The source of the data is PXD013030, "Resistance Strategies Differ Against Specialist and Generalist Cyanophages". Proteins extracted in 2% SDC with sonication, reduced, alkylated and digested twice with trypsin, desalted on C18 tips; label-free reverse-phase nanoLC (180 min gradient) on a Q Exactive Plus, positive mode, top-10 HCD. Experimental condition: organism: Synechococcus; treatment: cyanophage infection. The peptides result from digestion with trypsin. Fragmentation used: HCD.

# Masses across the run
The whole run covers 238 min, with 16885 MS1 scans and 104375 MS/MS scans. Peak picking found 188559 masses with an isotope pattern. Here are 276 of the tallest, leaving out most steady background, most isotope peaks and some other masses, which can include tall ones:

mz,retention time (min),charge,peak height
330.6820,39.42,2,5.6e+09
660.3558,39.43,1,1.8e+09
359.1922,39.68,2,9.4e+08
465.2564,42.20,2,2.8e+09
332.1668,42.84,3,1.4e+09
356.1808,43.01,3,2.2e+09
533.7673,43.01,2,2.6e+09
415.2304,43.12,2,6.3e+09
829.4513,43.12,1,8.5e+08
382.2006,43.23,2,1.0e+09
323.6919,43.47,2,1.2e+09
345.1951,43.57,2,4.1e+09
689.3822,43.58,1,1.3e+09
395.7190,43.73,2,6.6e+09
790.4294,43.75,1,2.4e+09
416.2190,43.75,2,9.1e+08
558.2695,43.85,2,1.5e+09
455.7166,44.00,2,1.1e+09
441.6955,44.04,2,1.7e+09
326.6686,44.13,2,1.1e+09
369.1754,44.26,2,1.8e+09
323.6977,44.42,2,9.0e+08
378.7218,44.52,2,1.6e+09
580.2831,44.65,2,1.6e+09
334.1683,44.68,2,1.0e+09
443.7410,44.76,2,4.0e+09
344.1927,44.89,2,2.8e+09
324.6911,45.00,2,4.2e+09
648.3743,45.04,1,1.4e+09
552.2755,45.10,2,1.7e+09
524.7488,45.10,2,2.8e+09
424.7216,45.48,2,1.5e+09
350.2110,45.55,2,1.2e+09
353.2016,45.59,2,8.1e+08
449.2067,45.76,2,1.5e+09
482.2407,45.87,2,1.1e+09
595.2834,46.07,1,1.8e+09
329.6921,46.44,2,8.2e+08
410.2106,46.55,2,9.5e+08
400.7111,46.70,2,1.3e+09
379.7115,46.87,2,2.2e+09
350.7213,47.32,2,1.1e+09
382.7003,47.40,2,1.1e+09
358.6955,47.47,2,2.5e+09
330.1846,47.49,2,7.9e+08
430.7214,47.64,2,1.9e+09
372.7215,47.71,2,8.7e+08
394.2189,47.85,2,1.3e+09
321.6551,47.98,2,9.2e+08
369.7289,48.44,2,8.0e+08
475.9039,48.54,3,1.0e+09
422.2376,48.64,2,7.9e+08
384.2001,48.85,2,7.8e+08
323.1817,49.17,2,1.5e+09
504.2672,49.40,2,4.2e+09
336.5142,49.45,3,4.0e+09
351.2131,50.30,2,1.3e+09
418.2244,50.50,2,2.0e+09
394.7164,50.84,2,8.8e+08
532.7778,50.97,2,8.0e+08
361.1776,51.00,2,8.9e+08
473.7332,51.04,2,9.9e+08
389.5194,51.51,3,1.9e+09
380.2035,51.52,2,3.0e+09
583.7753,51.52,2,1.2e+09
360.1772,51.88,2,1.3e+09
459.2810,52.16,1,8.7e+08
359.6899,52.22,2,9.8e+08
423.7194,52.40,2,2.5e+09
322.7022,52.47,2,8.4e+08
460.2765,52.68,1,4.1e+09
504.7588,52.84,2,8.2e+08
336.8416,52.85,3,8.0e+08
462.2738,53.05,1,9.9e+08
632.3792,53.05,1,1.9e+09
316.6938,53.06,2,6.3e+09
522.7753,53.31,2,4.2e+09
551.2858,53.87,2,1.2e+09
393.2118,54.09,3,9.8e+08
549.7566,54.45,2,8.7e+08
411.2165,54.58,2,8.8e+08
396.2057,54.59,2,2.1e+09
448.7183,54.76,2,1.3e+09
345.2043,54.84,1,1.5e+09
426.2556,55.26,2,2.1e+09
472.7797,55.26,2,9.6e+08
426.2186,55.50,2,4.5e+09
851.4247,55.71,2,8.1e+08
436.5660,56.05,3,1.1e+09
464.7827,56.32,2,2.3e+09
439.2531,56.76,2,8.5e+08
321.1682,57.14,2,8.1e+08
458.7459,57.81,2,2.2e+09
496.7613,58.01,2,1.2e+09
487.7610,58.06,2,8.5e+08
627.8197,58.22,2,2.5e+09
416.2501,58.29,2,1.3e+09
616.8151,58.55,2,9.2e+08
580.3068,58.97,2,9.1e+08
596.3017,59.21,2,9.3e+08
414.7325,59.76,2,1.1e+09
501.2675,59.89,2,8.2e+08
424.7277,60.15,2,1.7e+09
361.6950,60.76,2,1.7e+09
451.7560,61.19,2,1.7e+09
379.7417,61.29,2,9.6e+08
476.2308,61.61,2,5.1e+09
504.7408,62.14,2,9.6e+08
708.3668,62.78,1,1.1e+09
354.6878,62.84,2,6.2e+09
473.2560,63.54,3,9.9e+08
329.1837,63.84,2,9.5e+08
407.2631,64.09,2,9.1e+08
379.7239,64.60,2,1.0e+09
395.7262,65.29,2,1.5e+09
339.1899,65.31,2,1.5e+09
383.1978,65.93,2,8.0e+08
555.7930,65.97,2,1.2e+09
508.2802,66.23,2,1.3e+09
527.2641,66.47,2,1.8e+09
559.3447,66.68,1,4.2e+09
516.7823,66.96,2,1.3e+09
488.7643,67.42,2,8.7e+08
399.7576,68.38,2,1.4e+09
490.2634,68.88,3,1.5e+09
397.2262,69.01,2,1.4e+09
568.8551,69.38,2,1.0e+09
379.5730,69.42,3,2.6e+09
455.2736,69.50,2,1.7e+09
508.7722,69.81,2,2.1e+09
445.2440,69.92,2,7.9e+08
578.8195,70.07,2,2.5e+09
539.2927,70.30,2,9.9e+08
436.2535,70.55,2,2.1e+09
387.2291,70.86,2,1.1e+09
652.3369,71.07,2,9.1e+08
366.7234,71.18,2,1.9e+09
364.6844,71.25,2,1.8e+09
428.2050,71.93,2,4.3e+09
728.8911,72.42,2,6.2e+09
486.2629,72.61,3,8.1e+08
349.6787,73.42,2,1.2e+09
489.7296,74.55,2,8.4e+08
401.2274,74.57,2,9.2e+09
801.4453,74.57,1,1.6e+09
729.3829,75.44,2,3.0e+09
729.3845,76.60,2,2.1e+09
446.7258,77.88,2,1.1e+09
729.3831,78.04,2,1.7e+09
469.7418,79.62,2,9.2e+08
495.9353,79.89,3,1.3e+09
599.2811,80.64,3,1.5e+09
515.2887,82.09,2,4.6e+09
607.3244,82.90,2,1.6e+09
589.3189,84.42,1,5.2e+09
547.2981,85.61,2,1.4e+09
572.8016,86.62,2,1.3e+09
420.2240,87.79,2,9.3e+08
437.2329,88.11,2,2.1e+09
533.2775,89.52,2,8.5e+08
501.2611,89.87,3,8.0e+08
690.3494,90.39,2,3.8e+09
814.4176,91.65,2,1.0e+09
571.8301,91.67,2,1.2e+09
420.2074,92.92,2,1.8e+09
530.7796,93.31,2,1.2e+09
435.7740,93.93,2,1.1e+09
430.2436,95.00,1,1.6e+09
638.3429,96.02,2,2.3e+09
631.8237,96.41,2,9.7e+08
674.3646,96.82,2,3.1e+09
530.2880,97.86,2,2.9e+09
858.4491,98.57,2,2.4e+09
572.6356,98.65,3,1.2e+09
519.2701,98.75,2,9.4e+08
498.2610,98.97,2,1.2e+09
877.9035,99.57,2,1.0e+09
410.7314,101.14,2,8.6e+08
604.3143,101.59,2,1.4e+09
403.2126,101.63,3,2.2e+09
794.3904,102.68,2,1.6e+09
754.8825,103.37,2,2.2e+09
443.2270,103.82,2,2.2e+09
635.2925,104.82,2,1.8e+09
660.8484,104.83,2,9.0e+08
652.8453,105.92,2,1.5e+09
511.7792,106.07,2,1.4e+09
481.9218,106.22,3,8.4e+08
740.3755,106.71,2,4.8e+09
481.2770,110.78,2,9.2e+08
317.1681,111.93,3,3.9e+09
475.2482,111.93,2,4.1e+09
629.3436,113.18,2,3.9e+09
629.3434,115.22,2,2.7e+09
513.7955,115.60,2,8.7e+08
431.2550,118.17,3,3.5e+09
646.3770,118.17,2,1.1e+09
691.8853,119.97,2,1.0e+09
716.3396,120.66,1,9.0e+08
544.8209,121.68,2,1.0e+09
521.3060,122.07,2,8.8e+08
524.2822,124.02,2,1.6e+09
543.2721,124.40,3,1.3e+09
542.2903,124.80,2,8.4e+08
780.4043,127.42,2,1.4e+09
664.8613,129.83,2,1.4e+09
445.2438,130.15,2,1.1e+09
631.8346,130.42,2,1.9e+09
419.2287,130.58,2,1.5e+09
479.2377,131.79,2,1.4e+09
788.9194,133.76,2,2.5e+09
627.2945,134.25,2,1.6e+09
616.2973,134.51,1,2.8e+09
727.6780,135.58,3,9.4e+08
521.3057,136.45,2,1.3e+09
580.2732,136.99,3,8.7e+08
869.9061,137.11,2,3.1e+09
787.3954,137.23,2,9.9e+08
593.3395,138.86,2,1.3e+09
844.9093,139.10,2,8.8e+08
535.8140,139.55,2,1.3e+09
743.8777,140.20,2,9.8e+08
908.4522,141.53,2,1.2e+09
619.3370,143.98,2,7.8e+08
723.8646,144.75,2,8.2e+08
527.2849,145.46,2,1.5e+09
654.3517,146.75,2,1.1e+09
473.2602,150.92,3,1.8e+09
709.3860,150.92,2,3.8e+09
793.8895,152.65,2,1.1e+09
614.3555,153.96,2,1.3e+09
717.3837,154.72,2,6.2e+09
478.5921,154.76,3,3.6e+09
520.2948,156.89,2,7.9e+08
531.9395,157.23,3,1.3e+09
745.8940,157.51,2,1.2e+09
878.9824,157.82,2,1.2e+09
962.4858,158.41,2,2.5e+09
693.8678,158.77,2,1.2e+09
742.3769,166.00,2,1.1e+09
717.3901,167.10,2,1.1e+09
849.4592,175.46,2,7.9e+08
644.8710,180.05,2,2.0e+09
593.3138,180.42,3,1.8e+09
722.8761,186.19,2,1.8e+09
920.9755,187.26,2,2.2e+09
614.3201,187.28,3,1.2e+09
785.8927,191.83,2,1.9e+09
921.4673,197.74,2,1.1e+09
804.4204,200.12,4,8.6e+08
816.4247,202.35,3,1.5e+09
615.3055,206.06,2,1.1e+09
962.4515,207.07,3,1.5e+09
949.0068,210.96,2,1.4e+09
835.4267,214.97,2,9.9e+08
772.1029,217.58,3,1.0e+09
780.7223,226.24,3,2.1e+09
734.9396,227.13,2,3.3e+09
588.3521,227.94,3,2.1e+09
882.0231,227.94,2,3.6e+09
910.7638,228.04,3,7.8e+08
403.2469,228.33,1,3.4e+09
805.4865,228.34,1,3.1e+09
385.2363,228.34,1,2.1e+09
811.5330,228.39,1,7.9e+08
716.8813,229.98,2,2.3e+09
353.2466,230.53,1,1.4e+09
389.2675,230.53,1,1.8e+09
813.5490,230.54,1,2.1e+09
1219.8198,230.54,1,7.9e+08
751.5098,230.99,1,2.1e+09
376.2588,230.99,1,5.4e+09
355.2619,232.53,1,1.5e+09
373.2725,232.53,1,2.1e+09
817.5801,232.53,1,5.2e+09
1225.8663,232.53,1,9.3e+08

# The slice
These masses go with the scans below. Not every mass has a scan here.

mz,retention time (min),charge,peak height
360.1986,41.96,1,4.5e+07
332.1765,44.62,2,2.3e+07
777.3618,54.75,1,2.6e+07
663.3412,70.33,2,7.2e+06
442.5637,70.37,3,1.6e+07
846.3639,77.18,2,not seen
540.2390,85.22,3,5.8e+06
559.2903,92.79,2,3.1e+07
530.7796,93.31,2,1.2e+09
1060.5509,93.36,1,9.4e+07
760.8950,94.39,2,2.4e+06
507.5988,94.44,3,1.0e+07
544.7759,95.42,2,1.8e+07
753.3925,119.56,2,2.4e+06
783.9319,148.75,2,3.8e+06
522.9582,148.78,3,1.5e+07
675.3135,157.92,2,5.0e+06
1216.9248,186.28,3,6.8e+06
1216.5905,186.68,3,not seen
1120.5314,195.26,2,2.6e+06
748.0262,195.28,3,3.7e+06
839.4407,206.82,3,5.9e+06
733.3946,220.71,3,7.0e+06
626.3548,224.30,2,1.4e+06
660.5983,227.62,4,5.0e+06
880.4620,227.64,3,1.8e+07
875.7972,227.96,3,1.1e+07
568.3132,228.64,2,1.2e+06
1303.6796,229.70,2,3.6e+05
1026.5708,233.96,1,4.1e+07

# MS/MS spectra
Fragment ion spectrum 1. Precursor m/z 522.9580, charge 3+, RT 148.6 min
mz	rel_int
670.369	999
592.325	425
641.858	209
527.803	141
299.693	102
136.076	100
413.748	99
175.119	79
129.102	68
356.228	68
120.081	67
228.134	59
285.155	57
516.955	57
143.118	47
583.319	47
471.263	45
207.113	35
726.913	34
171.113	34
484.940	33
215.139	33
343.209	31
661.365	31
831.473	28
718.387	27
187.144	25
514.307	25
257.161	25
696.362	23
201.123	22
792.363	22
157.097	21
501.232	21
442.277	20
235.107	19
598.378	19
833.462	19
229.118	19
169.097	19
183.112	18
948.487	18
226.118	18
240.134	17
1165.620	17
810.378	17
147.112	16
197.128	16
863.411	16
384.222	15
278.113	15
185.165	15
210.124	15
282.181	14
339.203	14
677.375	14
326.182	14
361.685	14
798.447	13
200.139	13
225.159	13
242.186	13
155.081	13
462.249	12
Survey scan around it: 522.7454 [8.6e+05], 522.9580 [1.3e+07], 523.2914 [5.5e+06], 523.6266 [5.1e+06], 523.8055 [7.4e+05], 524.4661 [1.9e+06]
Peak labels:
175.12,y1+
343.21,y3+
442.28,y4+
598.38,y5+
299.69,y5++
413.75,y7++
471.26,y8++
527.80,y9++
592.33,y10++
641.86,y11++
670.37,y12++
726.91,y13++
484.94,y13+++
228.13,b3+
285.16,b4+
384.22,b5+
661.37,b13++
326.18,y3-NH3+
583.32,y10-H2O++
210.12,b3-H2O+
200.14,a3+
257.16,a4+
356.23,a5+
516.96,parent-H2O+++
129.10,int. GV-CO
143.12,int. GL-CO
157.10,int. GV
169.10,int. PA
171.11,int. GL
197.13,int. VP
201.12,int. VE-CO
229.12,int. VE
Rank 1: GGLGVELDLDRVPAR
P(correct): 99%

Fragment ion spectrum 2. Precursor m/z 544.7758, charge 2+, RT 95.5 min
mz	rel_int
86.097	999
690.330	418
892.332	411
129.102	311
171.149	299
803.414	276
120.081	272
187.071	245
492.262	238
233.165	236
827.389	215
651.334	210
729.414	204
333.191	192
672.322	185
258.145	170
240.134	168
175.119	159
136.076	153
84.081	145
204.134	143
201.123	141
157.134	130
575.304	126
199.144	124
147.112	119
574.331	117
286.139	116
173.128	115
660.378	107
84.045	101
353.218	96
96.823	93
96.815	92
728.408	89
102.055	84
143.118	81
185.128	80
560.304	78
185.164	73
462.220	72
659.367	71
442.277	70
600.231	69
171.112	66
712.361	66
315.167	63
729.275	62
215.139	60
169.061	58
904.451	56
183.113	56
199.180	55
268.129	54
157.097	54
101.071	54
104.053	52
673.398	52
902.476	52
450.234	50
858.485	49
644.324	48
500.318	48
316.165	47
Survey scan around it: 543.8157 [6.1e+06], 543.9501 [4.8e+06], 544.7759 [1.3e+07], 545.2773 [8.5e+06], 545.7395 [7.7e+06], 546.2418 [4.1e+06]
Peak labels:
147.11,y1+
204.13,y2+
462.22,y4+
575.30,y5+
690.33,y6+
803.41,y7+
902.48,y8+
187.07,b2+
286.14,b3+
129.10,y1-H2O+
315.17,y3-H2O+
672.32,y6-H2O+
169.06,b2-H2O+
268.13,b3-H2O+
102.06,a1+
258.15,a3+
84.05,imm(E-H2O)
84.08,imm(K-NH3)
86.10,imm(L/I)
Rank 1: EGVIS(+27.99)LEEGK
P(correct): 90%

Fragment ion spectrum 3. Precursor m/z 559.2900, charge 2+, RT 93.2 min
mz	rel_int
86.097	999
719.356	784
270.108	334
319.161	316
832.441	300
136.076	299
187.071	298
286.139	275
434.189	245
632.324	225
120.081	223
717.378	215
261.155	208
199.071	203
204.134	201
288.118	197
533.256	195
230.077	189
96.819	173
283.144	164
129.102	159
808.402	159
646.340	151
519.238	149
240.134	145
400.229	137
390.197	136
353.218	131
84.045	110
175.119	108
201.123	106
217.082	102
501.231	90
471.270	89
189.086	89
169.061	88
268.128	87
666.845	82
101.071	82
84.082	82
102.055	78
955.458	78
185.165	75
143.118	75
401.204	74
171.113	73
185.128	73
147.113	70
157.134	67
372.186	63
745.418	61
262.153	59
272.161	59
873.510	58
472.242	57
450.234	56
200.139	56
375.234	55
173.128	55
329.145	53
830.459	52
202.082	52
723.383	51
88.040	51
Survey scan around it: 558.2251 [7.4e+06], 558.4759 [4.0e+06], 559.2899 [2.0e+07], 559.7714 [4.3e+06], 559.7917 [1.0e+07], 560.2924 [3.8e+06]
Compared with scan 2, the neutral mass is about 29.03 Da heavier. Recurring here: that scan's b2+, b3+, y1+ and y2+. Moved by the same mass: scan 2's y6+ to 719.36, y7+ to 832.44.
Peak labels:
147.11,y1+
204.13,y2+
390.20,y3+
519.24,y4+
632.32,y5+
719.36,y6+
832.44,y7+
187.07,b2+
286.14,b3+
129.10,y1-H2O+
372.19,y3-H2O+
501.23,y4-H2O+
169.06,b2-H2O+
268.13,b3-H2O+
102.06,a1+
84.05,imm(E-H2O)
84.08,imm(K-NH3)
86.10,imm(L/I)
Rank 1: EGVISLEE(+57.02)GK
P(correct): 70%
Competing matches: none of these - 30%

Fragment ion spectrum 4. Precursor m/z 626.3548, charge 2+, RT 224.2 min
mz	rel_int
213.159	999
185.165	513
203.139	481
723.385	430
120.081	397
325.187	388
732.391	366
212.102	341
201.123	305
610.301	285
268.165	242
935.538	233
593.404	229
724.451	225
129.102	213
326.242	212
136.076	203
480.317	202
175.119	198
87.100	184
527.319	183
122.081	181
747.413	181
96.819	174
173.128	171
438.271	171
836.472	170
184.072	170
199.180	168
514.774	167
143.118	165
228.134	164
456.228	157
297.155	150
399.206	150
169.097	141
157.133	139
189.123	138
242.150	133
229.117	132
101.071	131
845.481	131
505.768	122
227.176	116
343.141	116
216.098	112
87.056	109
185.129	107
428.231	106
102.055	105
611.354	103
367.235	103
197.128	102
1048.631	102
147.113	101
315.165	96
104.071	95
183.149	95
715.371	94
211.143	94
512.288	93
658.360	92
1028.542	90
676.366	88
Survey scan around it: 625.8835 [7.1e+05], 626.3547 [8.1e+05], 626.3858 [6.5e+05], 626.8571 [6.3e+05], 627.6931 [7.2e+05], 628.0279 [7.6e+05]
Peak labels: no assignments
Rank 1: not identified

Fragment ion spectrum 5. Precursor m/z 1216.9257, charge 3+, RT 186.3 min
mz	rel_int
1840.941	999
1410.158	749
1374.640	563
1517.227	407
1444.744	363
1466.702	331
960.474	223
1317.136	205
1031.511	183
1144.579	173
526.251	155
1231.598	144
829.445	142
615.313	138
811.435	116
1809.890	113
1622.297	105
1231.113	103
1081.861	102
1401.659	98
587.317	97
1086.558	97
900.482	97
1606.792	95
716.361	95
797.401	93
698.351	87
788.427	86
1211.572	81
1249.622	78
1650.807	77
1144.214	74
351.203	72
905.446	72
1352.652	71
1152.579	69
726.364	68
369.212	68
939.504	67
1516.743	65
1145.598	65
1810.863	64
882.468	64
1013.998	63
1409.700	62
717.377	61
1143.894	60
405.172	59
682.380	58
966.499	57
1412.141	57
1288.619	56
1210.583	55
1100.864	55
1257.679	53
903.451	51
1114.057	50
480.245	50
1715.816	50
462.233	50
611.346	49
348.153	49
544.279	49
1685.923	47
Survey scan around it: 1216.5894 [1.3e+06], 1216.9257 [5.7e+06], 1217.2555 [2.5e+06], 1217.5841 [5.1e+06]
Peak labels:
526.25,y4+
726.36,y6+
797.40,y7+
1014.00,y18++
1114.06,y20++
1231.11,y22++
1288.62,y23++
1317.14,y24++
1374.64,y25++
1410.16,y26++
1466.70,y27++
1517.23,y28++
1622.30,y30++
1650.81,y31++
1143.89,y32+++
348.15,b3+
405.17,b4+
615.31,b6+
716.36,b7+
829.45,b8+
900.48,b9+
1401.66,y26-NH3++
698.35,b7-H2O+
811.44,b8-H2O+
882.47,b9-H2O+
587.32,a6+
1210.58,parent-H2O+++
369.21,int. GPIT
Rank 1: FAEGPITLAN(+0.98)GDSFSLTSRPVSC(+57.02)NQSIATVTYDK picked at isotope +1
P(correct): 90%

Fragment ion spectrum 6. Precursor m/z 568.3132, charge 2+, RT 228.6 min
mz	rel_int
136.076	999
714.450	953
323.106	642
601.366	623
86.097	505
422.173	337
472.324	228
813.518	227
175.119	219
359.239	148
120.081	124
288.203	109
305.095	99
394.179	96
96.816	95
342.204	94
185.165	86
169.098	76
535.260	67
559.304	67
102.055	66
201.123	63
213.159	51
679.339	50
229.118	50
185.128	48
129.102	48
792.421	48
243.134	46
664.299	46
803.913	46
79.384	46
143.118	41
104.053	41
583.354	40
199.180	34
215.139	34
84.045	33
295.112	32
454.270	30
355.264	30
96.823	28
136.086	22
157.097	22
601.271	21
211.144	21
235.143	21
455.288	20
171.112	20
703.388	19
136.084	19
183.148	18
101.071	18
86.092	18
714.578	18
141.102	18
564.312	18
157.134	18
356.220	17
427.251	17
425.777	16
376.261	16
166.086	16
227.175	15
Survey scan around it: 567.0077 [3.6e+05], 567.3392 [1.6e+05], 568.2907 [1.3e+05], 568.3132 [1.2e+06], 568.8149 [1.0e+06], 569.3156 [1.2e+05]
Peak labels:
175.12,y1+
288.20,y2+
359.24,y3+
472.32,y4+
601.37,y5+
714.45,y6+
813.52,y7+
323.11,b2+
422.17,b3+
535.26,b4+
664.30,b5+
583.35,y5-H2O+
305.10,b2-H2O+
295.11,a2+
394.18,a3+
559.30,parent-H2O++
157.13,int. LA-CO
185.13,int. LA
185.17,int. VI-CO
213.16,int. VI
215.14,int. IE-CO
243.13,int. IE
342.20,int. VIE
356.22,int. IEL
455.29,int. VIEL
84.05,imm(E-H2O)
86.10,imm(L/I)
102.06,imm(E)
104.05,imm(M)
136.08,imm(Y)
Rank 1: (+27.99)-MYVIELALR
P(correct): 85%
Competing matches: none of these - 15%

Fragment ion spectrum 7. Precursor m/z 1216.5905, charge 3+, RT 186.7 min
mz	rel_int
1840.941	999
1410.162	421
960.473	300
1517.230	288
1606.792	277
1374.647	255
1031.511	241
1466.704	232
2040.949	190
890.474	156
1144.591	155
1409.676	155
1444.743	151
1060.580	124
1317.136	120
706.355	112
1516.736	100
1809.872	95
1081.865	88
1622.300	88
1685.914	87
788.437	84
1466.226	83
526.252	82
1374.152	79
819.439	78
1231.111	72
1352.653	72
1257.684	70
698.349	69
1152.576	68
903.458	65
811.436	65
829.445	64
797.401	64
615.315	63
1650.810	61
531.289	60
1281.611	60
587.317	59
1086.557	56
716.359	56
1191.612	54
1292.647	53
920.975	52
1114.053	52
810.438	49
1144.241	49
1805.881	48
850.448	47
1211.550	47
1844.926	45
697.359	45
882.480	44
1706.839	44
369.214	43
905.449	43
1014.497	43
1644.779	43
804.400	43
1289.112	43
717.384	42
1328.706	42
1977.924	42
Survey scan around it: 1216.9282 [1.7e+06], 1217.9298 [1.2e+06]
Peak labels:
526.25,y4+
797.40,y7+
1114.05,y20++
1231.11,y22++
1317.14,y24++
1374.65,y25++
1410.16,y26++
1466.70,y27++
1517.23,y28++
1622.30,y30++
1650.81,y31++
615.32,b6+
716.36,b7+
829.45,b8+
1809.87,b18+
698.35,b7-H2O+
811.44,b8-H2O+
882.48,b9-H2O+
587.32,a6+
369.21,int. GPIT
Rank 1: FAEGPITLAN(+0.98)GDSFSLTSRPVSC(+57.02)NQSIATVTYDK
P(correct): 85%
Competing matches: none of these - 15%

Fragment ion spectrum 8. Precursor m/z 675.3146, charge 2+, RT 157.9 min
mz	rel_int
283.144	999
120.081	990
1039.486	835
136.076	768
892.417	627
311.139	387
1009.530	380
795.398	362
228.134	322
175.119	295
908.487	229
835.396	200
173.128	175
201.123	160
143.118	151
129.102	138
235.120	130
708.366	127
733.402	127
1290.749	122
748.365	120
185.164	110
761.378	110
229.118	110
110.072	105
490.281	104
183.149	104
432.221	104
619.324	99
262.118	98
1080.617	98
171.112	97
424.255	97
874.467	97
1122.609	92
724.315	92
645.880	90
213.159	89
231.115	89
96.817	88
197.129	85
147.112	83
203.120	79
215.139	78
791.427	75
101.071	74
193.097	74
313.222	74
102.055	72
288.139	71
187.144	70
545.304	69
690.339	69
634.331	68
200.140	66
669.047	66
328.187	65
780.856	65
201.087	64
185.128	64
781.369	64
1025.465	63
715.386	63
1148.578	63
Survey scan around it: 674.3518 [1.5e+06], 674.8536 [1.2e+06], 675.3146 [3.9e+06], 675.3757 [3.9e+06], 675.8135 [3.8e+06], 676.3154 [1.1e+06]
Peak labels:
175.12,y1+
490.28,y4+
619.32,y5+
748.37,y6+
835.40,y7+
892.42,y8+
1039.49,y9+
311.14,b2+
283.14,a2+
201.09,int. EA
102.06,imm(E)
120.08,imm(F)
136.08,imm(Y)
Rank 1: YFFGSEEAMIR
P(correct): 99%

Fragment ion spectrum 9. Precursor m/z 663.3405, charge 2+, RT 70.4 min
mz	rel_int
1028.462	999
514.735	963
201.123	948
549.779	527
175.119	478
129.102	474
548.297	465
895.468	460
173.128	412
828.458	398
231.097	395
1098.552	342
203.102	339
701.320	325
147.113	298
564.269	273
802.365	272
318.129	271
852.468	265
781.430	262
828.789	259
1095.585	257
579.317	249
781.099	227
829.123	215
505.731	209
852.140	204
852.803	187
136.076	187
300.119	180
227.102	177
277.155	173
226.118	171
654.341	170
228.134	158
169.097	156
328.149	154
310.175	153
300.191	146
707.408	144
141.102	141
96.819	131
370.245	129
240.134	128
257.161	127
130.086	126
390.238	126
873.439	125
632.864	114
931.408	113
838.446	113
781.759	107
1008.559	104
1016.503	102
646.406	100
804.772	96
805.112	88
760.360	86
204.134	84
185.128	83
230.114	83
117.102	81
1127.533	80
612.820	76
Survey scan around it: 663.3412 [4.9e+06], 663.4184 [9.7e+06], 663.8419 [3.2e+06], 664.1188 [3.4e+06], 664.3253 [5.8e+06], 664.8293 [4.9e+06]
Peak labels:
147.11,y1+
310.18,y2+
579.32,y5+
707.41,y6+
838.45,y7+
895.47,y8+
1008.56,y9+
1095.59,y10+
548.30,y10++
612.82,y11++
231.10,b2+
318.13,b3+
1016.50,b10+
129.10,y1-H2O+
130.09,y1-NH3+
300.12,b3-H2O+
203.10,a2+
654.34,parent-H2O++
136.08,imm(Y)
Rank 1: TESLGMKPTAYK
P(correct): 99%

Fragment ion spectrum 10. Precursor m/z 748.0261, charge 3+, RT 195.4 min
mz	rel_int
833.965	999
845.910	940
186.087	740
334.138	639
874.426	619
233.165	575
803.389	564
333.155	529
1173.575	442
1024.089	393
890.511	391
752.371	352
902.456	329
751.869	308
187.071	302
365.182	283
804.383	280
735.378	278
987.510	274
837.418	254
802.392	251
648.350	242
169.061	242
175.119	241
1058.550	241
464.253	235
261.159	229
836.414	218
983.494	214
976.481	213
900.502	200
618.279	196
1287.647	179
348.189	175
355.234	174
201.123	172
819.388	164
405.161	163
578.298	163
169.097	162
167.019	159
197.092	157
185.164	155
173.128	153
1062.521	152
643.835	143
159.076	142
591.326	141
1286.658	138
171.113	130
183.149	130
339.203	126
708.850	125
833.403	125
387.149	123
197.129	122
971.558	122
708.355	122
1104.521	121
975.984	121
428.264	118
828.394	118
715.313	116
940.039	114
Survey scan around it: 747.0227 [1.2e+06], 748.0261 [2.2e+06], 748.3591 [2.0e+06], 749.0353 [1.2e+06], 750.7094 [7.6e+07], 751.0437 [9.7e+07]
Peak labels:
175.12,y1+
591.33,y5+
648.35,y6+
735.38,y7+
983.49,y9+
171.11,b2+
Rank 1: GLDANDDEEALLFTSGPTFAR picked at isotope +3
P(correct): 90%

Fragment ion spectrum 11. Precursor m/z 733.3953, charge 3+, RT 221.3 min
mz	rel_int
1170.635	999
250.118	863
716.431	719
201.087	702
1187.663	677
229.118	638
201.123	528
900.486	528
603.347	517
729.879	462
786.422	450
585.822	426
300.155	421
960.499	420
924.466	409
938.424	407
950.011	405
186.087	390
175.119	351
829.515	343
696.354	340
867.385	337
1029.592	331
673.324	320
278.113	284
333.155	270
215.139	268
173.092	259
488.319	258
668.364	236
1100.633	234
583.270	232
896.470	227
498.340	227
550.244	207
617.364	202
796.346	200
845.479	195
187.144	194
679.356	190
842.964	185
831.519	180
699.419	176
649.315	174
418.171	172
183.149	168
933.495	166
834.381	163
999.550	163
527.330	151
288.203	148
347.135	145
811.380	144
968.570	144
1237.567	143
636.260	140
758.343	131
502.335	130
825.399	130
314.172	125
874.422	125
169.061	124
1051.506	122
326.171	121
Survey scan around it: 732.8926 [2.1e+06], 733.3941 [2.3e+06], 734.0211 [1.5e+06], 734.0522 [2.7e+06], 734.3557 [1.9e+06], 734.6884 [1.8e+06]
Peak labels:
175.12,y1+
288.20,y2+
498.34,y4+
968.57,y8+
679.36,y12++
729.88,y13++
786.42,y14++
842.96,y15++
900.49,y16++
950.01,y17++
999.55,y18++
201.09,b2+
300.16,b3+
173.09,a2+
314.17,int. VVD
Rank 1: AEVVDLLTC(+57.02)GATHGYLPLLR
P(correct): 99%
Probably mixed in: GQFISTSEIDALAAM(+15.99)VSDSNK [z=3] - b2+ 186.09, b3+ 333.16, y5+ 550.24, y6+ 649.32, y7+ 796.35, y8+ 867.39, y9+ 938.42, y10+ 1051.51, y12+ 1237.57

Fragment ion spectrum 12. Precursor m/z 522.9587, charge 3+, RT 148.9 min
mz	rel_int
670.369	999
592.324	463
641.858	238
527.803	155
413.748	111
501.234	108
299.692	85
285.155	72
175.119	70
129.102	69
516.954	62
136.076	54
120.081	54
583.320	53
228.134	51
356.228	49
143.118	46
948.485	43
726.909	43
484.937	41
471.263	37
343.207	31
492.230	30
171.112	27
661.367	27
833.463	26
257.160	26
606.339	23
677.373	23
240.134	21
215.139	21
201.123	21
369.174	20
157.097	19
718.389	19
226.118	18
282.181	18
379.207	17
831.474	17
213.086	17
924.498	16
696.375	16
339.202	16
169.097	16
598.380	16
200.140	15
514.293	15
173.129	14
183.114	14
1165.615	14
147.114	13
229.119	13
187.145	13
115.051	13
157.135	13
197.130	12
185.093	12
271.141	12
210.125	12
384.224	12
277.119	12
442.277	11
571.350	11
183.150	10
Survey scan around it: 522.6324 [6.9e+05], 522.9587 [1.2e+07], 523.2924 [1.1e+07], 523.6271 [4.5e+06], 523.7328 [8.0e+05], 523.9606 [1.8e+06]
Same precursor as scan 1 and at about the same time. The peaks in common include that scan's y5++, y7++, y8++, y9++, y10++, y11++, y12++ and y13++.
Peak labels:
175.12,y1+
343.21,y3+
442.28,y4+
598.38,y5+
299.69,y5++
413.75,y7++
471.26,y8++
527.80,y9++
592.32,y10++
641.86,y11++
670.37,y12++
726.91,y13++
115.05,b2+
228.13,b3+
285.16,b4+
384.22,b5+
696.38,y6-NH3+
583.32,y10-H2O++
210.13,b3-H2O+
200.14,a3+
257.16,a4+
356.23,a5+
516.95,parent-H2O+++
129.10,int. GV-CO
143.12,int. GL-CO
157.10,int. GV
169.10,int. PA
171.11,int. GL
197.13,int. VP
201.12,int. VE-CO
229.12,int. VE
Rank 1: GGLGVELDLDRVPAR
P(correct): 99%

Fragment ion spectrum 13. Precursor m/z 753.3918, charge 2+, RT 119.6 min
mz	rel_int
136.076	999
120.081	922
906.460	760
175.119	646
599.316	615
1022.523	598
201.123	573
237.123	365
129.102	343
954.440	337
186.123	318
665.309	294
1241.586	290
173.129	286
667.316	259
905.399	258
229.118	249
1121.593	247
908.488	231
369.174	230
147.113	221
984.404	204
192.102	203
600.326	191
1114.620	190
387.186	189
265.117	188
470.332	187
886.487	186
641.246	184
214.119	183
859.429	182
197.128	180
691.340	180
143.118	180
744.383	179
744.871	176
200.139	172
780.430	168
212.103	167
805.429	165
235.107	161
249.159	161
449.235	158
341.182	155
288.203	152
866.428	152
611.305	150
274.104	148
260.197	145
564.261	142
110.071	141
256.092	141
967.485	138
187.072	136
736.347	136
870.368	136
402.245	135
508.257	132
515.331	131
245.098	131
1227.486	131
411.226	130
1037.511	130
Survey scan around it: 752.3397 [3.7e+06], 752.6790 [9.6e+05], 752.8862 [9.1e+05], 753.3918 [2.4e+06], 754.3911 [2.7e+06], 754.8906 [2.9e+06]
Peak labels: no assignments
Rank 1: no reliable match

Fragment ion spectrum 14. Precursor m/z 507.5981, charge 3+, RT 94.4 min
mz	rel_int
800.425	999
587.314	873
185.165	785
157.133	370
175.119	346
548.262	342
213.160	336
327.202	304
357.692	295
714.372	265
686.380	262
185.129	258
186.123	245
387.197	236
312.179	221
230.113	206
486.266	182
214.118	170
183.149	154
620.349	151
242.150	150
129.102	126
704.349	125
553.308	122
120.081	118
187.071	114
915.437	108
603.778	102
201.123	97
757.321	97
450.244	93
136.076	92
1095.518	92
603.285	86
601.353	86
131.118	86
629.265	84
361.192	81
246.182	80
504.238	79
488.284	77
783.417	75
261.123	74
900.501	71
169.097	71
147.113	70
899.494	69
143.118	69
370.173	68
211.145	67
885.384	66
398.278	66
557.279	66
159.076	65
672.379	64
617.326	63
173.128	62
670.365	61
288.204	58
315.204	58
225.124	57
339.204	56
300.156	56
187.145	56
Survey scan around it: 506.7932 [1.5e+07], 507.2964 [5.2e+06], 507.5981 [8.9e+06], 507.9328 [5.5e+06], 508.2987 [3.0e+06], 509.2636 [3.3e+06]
Peak labels:
175.12,y1+
312.18,y2+
629.27,y5+
757.32,y6+
885.38,y7+
1095.52,y9+
548.26,y9++
185.13,b2+
603.29,y10-H2O++
603.78,y10-NH3++
157.13,a2+
Rank 1: ALLQPLQQDSDHR
P(correct): 99%
Probably mixed in: LVNVTVPDR [z=2] - b2+ 213.16, b3+ 327.20, y3+ 387.20, y4+ 486.27, y5+ 587.31, y6+ 686.38, y7+ 800.43, y8+ 899.49

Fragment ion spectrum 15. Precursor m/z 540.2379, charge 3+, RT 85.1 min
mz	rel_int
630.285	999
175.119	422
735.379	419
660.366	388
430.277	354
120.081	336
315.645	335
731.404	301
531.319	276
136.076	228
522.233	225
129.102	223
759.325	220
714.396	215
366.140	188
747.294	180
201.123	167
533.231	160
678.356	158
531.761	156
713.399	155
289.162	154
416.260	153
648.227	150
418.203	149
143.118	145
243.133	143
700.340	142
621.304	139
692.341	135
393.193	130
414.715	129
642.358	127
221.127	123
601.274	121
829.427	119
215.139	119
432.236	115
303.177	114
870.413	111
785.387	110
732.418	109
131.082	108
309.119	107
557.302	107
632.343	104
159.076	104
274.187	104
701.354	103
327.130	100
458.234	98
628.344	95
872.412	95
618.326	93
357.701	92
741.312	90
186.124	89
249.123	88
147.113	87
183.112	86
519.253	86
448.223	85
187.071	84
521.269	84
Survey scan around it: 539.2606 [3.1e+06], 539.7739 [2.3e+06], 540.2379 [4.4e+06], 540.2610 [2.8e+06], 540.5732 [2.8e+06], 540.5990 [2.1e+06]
Peak labels:
175.12,y1+
289.16,y2+
418.20,y3+
533.23,y4+
630.29,y5+
315.65,y5++
759.33,y6+
872.41,y7+
648.23,b6+
747.29,b7+
741.31,y6-H2O+
Rank 1: MQDGSEVLEPDENR
P(correct): 99%
Probably mixed in: TFHTGGVSTAETGVVR [z=3] - b2+ 249.12, y2+ 274.19, y4+ 430.28, b6+ 601.27, y6+ 660.37, b7+ 700.34, y7+ 731.40

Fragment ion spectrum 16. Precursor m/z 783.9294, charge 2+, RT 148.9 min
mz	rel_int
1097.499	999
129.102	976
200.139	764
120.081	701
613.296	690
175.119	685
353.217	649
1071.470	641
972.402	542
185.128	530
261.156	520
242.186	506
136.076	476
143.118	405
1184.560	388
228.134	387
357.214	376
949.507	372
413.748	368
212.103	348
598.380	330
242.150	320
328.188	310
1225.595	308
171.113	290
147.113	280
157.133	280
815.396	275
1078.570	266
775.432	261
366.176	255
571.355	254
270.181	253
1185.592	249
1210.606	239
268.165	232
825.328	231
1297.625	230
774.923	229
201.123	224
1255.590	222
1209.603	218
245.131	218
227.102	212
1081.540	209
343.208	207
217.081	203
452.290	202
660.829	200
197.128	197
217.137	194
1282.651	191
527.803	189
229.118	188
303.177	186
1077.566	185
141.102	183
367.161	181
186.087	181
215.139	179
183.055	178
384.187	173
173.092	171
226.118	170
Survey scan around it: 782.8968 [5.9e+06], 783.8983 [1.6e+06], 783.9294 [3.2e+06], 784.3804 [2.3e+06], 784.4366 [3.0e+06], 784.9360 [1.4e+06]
The same neutral mass as scan 1, in a different charge state and at about the same time. The peaks in common include that scan's b3+, y1+, y3+, y5+, y7++ and y9++.
Peak labels:
175.12,y1+
343.21,y3+
598.38,y5+
413.75,y7++
527.80,y9++
228.13,b3+
200.14,a3+
774.92,parent-H2O++
Rank 1: GGLGVELDLDRVPAR
P(correct): 90%

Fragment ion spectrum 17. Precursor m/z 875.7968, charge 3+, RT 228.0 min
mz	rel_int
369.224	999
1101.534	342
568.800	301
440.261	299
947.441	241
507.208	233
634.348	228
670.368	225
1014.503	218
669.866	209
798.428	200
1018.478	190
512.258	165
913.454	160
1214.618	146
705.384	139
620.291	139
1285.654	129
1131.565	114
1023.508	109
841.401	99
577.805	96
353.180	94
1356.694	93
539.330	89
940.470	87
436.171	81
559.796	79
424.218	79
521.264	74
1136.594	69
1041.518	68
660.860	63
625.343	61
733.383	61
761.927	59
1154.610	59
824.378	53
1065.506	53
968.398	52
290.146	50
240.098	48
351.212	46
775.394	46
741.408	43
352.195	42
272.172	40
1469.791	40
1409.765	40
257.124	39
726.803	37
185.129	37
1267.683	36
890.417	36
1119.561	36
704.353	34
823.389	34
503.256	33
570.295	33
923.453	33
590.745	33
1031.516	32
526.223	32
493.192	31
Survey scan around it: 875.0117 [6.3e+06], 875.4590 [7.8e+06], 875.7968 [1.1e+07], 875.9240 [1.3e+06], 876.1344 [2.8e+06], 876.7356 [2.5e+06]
Peak labels:
272.17,y2+
369.22,y3+
440.26,y4+
539.33,y5+
670.37,y6+
741.41,y7+
798.43,y8+
913.45,y9+
1014.50,y10+
1101.53,y11+
1214.62,y12+
1285.65,y13+
1356.69,y14+
257.12,b2+
841.40,b8+
940.47,b9+
1041.52,b10+
1154.61,b11+
1267.68,b12+
1409.77,b14+
351.21,y3-H2O+
240.10,b2-NH3+
352.20,b3-H2O+
353.18,b3-NH3+
424.22,b4-NH3+
823.39,b8-H2O+
824.38,b8-NH3+
923.45,b9-NH3+
1023.51,b10-H2O+
1136.59,b11-H2O+
185.13,int. LA
Rank 1: QQLAEDGVVTILAAISTDGAMVAPPR picked at isotope +2
P(correct): 99%

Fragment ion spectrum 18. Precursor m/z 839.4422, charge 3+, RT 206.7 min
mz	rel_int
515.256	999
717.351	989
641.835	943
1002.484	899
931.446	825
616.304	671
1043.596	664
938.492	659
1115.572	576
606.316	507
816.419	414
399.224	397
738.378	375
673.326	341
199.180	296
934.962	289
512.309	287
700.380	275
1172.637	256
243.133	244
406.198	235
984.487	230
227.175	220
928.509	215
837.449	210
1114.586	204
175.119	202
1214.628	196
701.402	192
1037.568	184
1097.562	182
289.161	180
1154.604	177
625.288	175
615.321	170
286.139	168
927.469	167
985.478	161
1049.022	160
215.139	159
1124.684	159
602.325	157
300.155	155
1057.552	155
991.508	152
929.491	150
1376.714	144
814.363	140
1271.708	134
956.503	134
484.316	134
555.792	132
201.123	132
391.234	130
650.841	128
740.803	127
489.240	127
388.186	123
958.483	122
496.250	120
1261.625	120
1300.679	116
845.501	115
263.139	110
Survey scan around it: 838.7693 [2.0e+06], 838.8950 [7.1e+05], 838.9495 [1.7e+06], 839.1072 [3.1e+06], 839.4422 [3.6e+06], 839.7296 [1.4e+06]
Peak labels:
175.12,y1+
289.16,y2+
515.26,y4+
616.30,y5+
717.35,y6+
816.42,y7+
931.45,y8+
1002.48,y9+
1115.57,y10+
1214.63,y11+
958.48,y20++
227.18,b2+
399.22,b4+
512.31,b5+
956.50,b11+
1057.55,b12+
1300.68,b15+
1097.56,y10-H2O+
938.49,b11-H2O+
199.18,a2+
484.32,a5+
928.51,a11+
201.12,int. IS
286.14,int. IDG
300.16,int. LAD
Rank 1: IIDGISGGTAATATAVLADVTTPENR picked at isotope +2
P(correct): 99%

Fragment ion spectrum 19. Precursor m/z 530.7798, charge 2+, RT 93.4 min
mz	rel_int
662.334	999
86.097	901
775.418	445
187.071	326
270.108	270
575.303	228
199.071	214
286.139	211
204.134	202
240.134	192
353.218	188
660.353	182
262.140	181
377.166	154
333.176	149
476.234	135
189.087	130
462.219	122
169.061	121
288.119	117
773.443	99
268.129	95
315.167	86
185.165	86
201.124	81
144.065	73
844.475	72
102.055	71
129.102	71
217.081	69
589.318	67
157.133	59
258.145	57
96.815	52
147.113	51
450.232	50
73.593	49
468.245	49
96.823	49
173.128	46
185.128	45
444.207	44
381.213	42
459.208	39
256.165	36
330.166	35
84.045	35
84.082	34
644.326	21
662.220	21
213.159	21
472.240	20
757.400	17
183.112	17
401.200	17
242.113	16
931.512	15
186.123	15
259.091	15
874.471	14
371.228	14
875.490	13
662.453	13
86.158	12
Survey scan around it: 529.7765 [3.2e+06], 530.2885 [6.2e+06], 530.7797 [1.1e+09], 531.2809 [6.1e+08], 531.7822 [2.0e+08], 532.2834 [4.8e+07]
Compared with scan 2, this peptide measures about 27.99 Da lighter. The peaks in common include that scan's b2+, b3+, y1+, y2+, y4+ and y5+. Shifted by that mass: scan 2's y6+ to 662.33, y7+ to 775.42.
Peak labels:
147.11,y1+
204.13,y2+
333.18,y3+
462.22,y4+
575.30,y5+
662.33,y6+
775.42,y7+
931.51,y9+
187.07,b2+
286.14,b3+
129.10,y1-H2O+
186.12,y2-H2O+
315.17,y3-H2O+
444.21,y4-H2O+
644.33,y6-H2O+
169.06,b2-H2O+
268.13,b3-H2O+
381.21,b4-H2O+
468.25,b5-H2O+
102.06,a1+
258.15,a3+
173.13,int. IS-CO
183.11,int. IS-H2O
185.17,int. VI-CO
201.12,int. IS
213.16,int. VI
259.09,int. EE
330.17,int. SLE
459.21,int. SLEE
84.05,imm(E-H2O)
84.08,imm(K-NH3)
86.10,imm(L/I)
Rank 1: EGVISLEEGK
P(correct): 99%

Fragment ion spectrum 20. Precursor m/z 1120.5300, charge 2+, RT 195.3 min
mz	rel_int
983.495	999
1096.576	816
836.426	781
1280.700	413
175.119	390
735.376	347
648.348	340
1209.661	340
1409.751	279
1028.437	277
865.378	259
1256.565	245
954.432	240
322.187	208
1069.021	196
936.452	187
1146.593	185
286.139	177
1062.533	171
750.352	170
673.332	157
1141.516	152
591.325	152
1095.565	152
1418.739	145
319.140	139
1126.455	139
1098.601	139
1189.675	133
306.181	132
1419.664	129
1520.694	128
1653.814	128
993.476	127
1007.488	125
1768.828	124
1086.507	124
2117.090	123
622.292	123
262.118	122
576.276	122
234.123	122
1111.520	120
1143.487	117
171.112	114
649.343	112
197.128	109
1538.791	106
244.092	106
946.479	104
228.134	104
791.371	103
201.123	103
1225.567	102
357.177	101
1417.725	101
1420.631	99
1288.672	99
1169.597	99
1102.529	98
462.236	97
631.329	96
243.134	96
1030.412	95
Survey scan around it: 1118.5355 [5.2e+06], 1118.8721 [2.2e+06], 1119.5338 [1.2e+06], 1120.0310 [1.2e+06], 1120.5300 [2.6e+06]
Peak labels:
175.12,y1+
591.33,y5+
648.35,y6+
735.38,y7+
836.43,y8+
983.50,y9+
1096.58,y10+
1209.66,y11+
1280.70,y12+
1409.75,y13+
1538.79,y14+
1653.81,y15+
1768.83,y16+
171.11,b2+
286.14,b3+
357.18,b4+
1143.49,b11+
1256.57,b12+
1126.46,b11-NH3+
1111.52,parent-NH3++
Rank 1: GLDANDDEEALLFTSGPTFAR picked at isotope +1
P(correct): 99%

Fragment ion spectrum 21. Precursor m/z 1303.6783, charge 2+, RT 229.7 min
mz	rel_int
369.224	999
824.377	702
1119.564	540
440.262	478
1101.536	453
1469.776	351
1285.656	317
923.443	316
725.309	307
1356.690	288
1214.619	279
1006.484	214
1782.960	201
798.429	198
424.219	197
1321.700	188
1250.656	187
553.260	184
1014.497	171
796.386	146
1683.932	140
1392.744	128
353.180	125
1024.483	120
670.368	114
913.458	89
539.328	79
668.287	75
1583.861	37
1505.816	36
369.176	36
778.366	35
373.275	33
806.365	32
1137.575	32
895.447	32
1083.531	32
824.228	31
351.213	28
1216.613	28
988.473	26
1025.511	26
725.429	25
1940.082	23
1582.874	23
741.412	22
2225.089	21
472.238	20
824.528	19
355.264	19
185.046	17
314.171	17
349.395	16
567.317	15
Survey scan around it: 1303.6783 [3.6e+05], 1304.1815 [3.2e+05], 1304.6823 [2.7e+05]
Peak labels:
369.22,y3+
440.26,y4+
539.33,y5+
670.37,y6+
741.41,y7+
798.43,y8+
913.46,y9+
1014.50,y10+
1101.54,y11+
1214.62,y12+
1285.66,y13+
1356.69,y14+
1469.78,y15+
1582.87,y16+
1782.96,y18+
353.18,b3+
424.22,b4+
553.26,b5+
668.29,b6+
725.31,b7+
824.38,b8+
923.44,b9+
1024.48,b10+
1137.58,b11+
1250.66,b12+
1321.70,b13+
1392.74,b14+
1505.82,b15+
351.21,y3-H2O+
895.45,y9-H2O+
1083.53,y11-H2O+
806.37,b8-H2O+
1006.48,b10-H2O+
1119.56,b11-H2O+
796.39,a8+
314.17,int. LAE
Rank 1: (-17.03)-QQLAEDGVVTILAAISTDGAMVAPPR
P(correct): 99%

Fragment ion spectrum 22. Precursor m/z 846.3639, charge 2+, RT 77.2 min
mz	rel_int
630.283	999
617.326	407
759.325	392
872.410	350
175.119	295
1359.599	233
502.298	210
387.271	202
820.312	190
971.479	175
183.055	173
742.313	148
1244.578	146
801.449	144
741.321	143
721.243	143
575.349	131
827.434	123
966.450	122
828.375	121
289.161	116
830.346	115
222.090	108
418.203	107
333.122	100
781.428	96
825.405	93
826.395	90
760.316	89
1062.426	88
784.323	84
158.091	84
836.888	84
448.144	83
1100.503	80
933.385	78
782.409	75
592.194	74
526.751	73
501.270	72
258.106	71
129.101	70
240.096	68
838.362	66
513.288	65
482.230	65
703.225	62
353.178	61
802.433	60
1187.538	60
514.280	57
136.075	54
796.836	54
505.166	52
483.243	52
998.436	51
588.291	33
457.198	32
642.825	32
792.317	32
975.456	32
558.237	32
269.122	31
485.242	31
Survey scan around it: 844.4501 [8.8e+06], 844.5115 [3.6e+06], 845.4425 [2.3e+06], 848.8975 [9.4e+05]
Compared with scan 15, the neutral mass is about 73.02 Da heavier. Recurring here: scan 15's y1+, y2+, y3+, y5+, y6+ and y7+. Moved by the same mass: scan 15's b6+ to 721.24, b7+ to 820.31.
Peak labels:
175.12,y1+
289.16,y2+
418.20,y3+
630.28,y5+
759.33,y6+
872.41,y7+
971.48,y8+
1100.50,y9+
1187.54,y10+
1244.58,y11+
1359.60,y12+
333.12,b2+
448.14,b3+
505.17,b4+
592.19,b5+
721.24,b6+
820.31,b7+
933.39,b8+
1062.43,b9+
158.09,y1-NH3+
741.32,y6-H2O+
269.12,b2-CH4SO+
703.23,b6-H2O+
998.44,b9-CH4SO+
792.32,a7+
Rank 1: (+57.02)-M(+15.99)QDGSEVLEPDENR
P(correct): 70%
Competing matches: none of these - 30%

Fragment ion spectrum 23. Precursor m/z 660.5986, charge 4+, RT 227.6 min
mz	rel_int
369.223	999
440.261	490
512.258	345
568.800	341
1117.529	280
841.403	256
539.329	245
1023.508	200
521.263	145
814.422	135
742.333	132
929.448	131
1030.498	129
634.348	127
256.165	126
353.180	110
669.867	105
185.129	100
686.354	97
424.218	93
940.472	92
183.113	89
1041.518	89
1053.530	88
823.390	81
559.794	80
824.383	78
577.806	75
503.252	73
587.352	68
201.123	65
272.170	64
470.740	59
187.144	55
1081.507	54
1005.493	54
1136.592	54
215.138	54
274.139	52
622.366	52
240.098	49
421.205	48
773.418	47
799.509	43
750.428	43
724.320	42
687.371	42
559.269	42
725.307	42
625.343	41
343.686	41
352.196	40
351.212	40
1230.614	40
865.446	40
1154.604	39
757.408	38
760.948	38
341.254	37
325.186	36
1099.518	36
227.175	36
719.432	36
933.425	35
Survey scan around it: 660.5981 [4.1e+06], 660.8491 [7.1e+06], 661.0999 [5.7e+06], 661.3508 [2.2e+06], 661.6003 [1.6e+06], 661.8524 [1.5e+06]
Relative to scan 21, this peptide measures about 33.02 Da heavier. The peaks in common include that scan's y3+, y4+ and y5+.
Peak labels:
272.17,y2+
369.22,y3+
440.26,y4+
539.33,y5+
343.69,y6++
757.41,y7+
814.42,y8+
929.45,y9+
1030.50,y10+
1117.53,y11+
559.27,y11++
1230.61,y12+
742.33,b7+
841.40,b8+
940.47,b9+
1041.52,b10+
1154.60,b11+
351.21,y3-H2O+
622.37,y6-CH4SO+
750.43,y8-CH4SO+
865.45,y9-CH4SO+
1053.53,y11-CH4SO+
1099.52,y11-H2O+
240.10,b2-NH3+
352.20,b3-H2O+
353.18,b3-NH3+
424.22,b4-NH3+
724.32,b7-H2O+
725.31,b7-NH3+
823.39,b8-H2O+
824.38,b8-NH3+
1023.51,b10-H2O+
1136.59,b11-H2O+
183.11,int. VT-H2O
185.13,int. LA
187.14,int. TI-CO
201.12,int. VT
215.14,int. TI
227.18,int. IL
256.17,int. GVV
Rank 1: QQLAEDGVVTILAAISTDGAM(+15.99)VAPPR
P(correct): 99%

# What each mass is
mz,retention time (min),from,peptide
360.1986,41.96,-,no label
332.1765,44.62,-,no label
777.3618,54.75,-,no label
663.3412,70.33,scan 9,TESLGMKPTAYK
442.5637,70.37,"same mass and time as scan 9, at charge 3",TESLGMKPTAYK
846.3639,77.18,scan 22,(+57.02)-M(+15.99)QDGSEVLEPDENR (uncertain)
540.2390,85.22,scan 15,MQDGSEVLEPDENR
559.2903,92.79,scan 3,EGVISLEE(+57.02)GK (uncertain)
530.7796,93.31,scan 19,EGVISLEEGK
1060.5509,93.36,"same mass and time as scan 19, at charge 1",EGVISLEEGK
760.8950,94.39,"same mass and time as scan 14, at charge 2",ALLQPLQQDSDHR
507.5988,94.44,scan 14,ALLQPLQQDSDHR
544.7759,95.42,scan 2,EGVIS(+27.99)LEEGK
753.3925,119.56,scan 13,no label
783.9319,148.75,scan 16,GGLGVELDLDRVPAR
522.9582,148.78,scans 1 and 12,GGLGVELDLDRVPAR
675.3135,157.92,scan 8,YFFGSEEAMIR
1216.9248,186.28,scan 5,FAEGPITLAN(+0.98)GDSFSLTSRPVSC(+57.02)NQSIATVTYDK picked at isotope +1
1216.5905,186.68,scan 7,FAEGPITLAN(+0.98)GDSFSLTSRPVSC(+57.02)NQSIATVTYDK
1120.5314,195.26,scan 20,GLDANDDEEALLFTSGPTFAR picked at isotope +1
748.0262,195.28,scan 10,GLDANDDEEALLFTSGPTFAR picked at isotope +3
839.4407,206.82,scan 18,IIDGISGGTAATATAVLADVTTPENR picked at isotope +2
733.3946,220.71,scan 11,AEVVDLLTC(+57.02)GATHGYLPLLR
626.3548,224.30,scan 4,no label
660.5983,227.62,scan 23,QQLAEDGVVTILAAISTDGAM(+15.99)VAPPR
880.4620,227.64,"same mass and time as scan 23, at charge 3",QQLAEDGVVTILAAISTDGAM(+15.99)VAPPR
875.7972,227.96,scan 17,QQLAEDGVVTILAAISTDGAMVAPPR picked at isotope +2
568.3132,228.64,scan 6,(+27.99)-MYVIELALR
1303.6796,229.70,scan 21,(-17.03)-QQLAEDGVVTILAAISTDGAMVAPPR
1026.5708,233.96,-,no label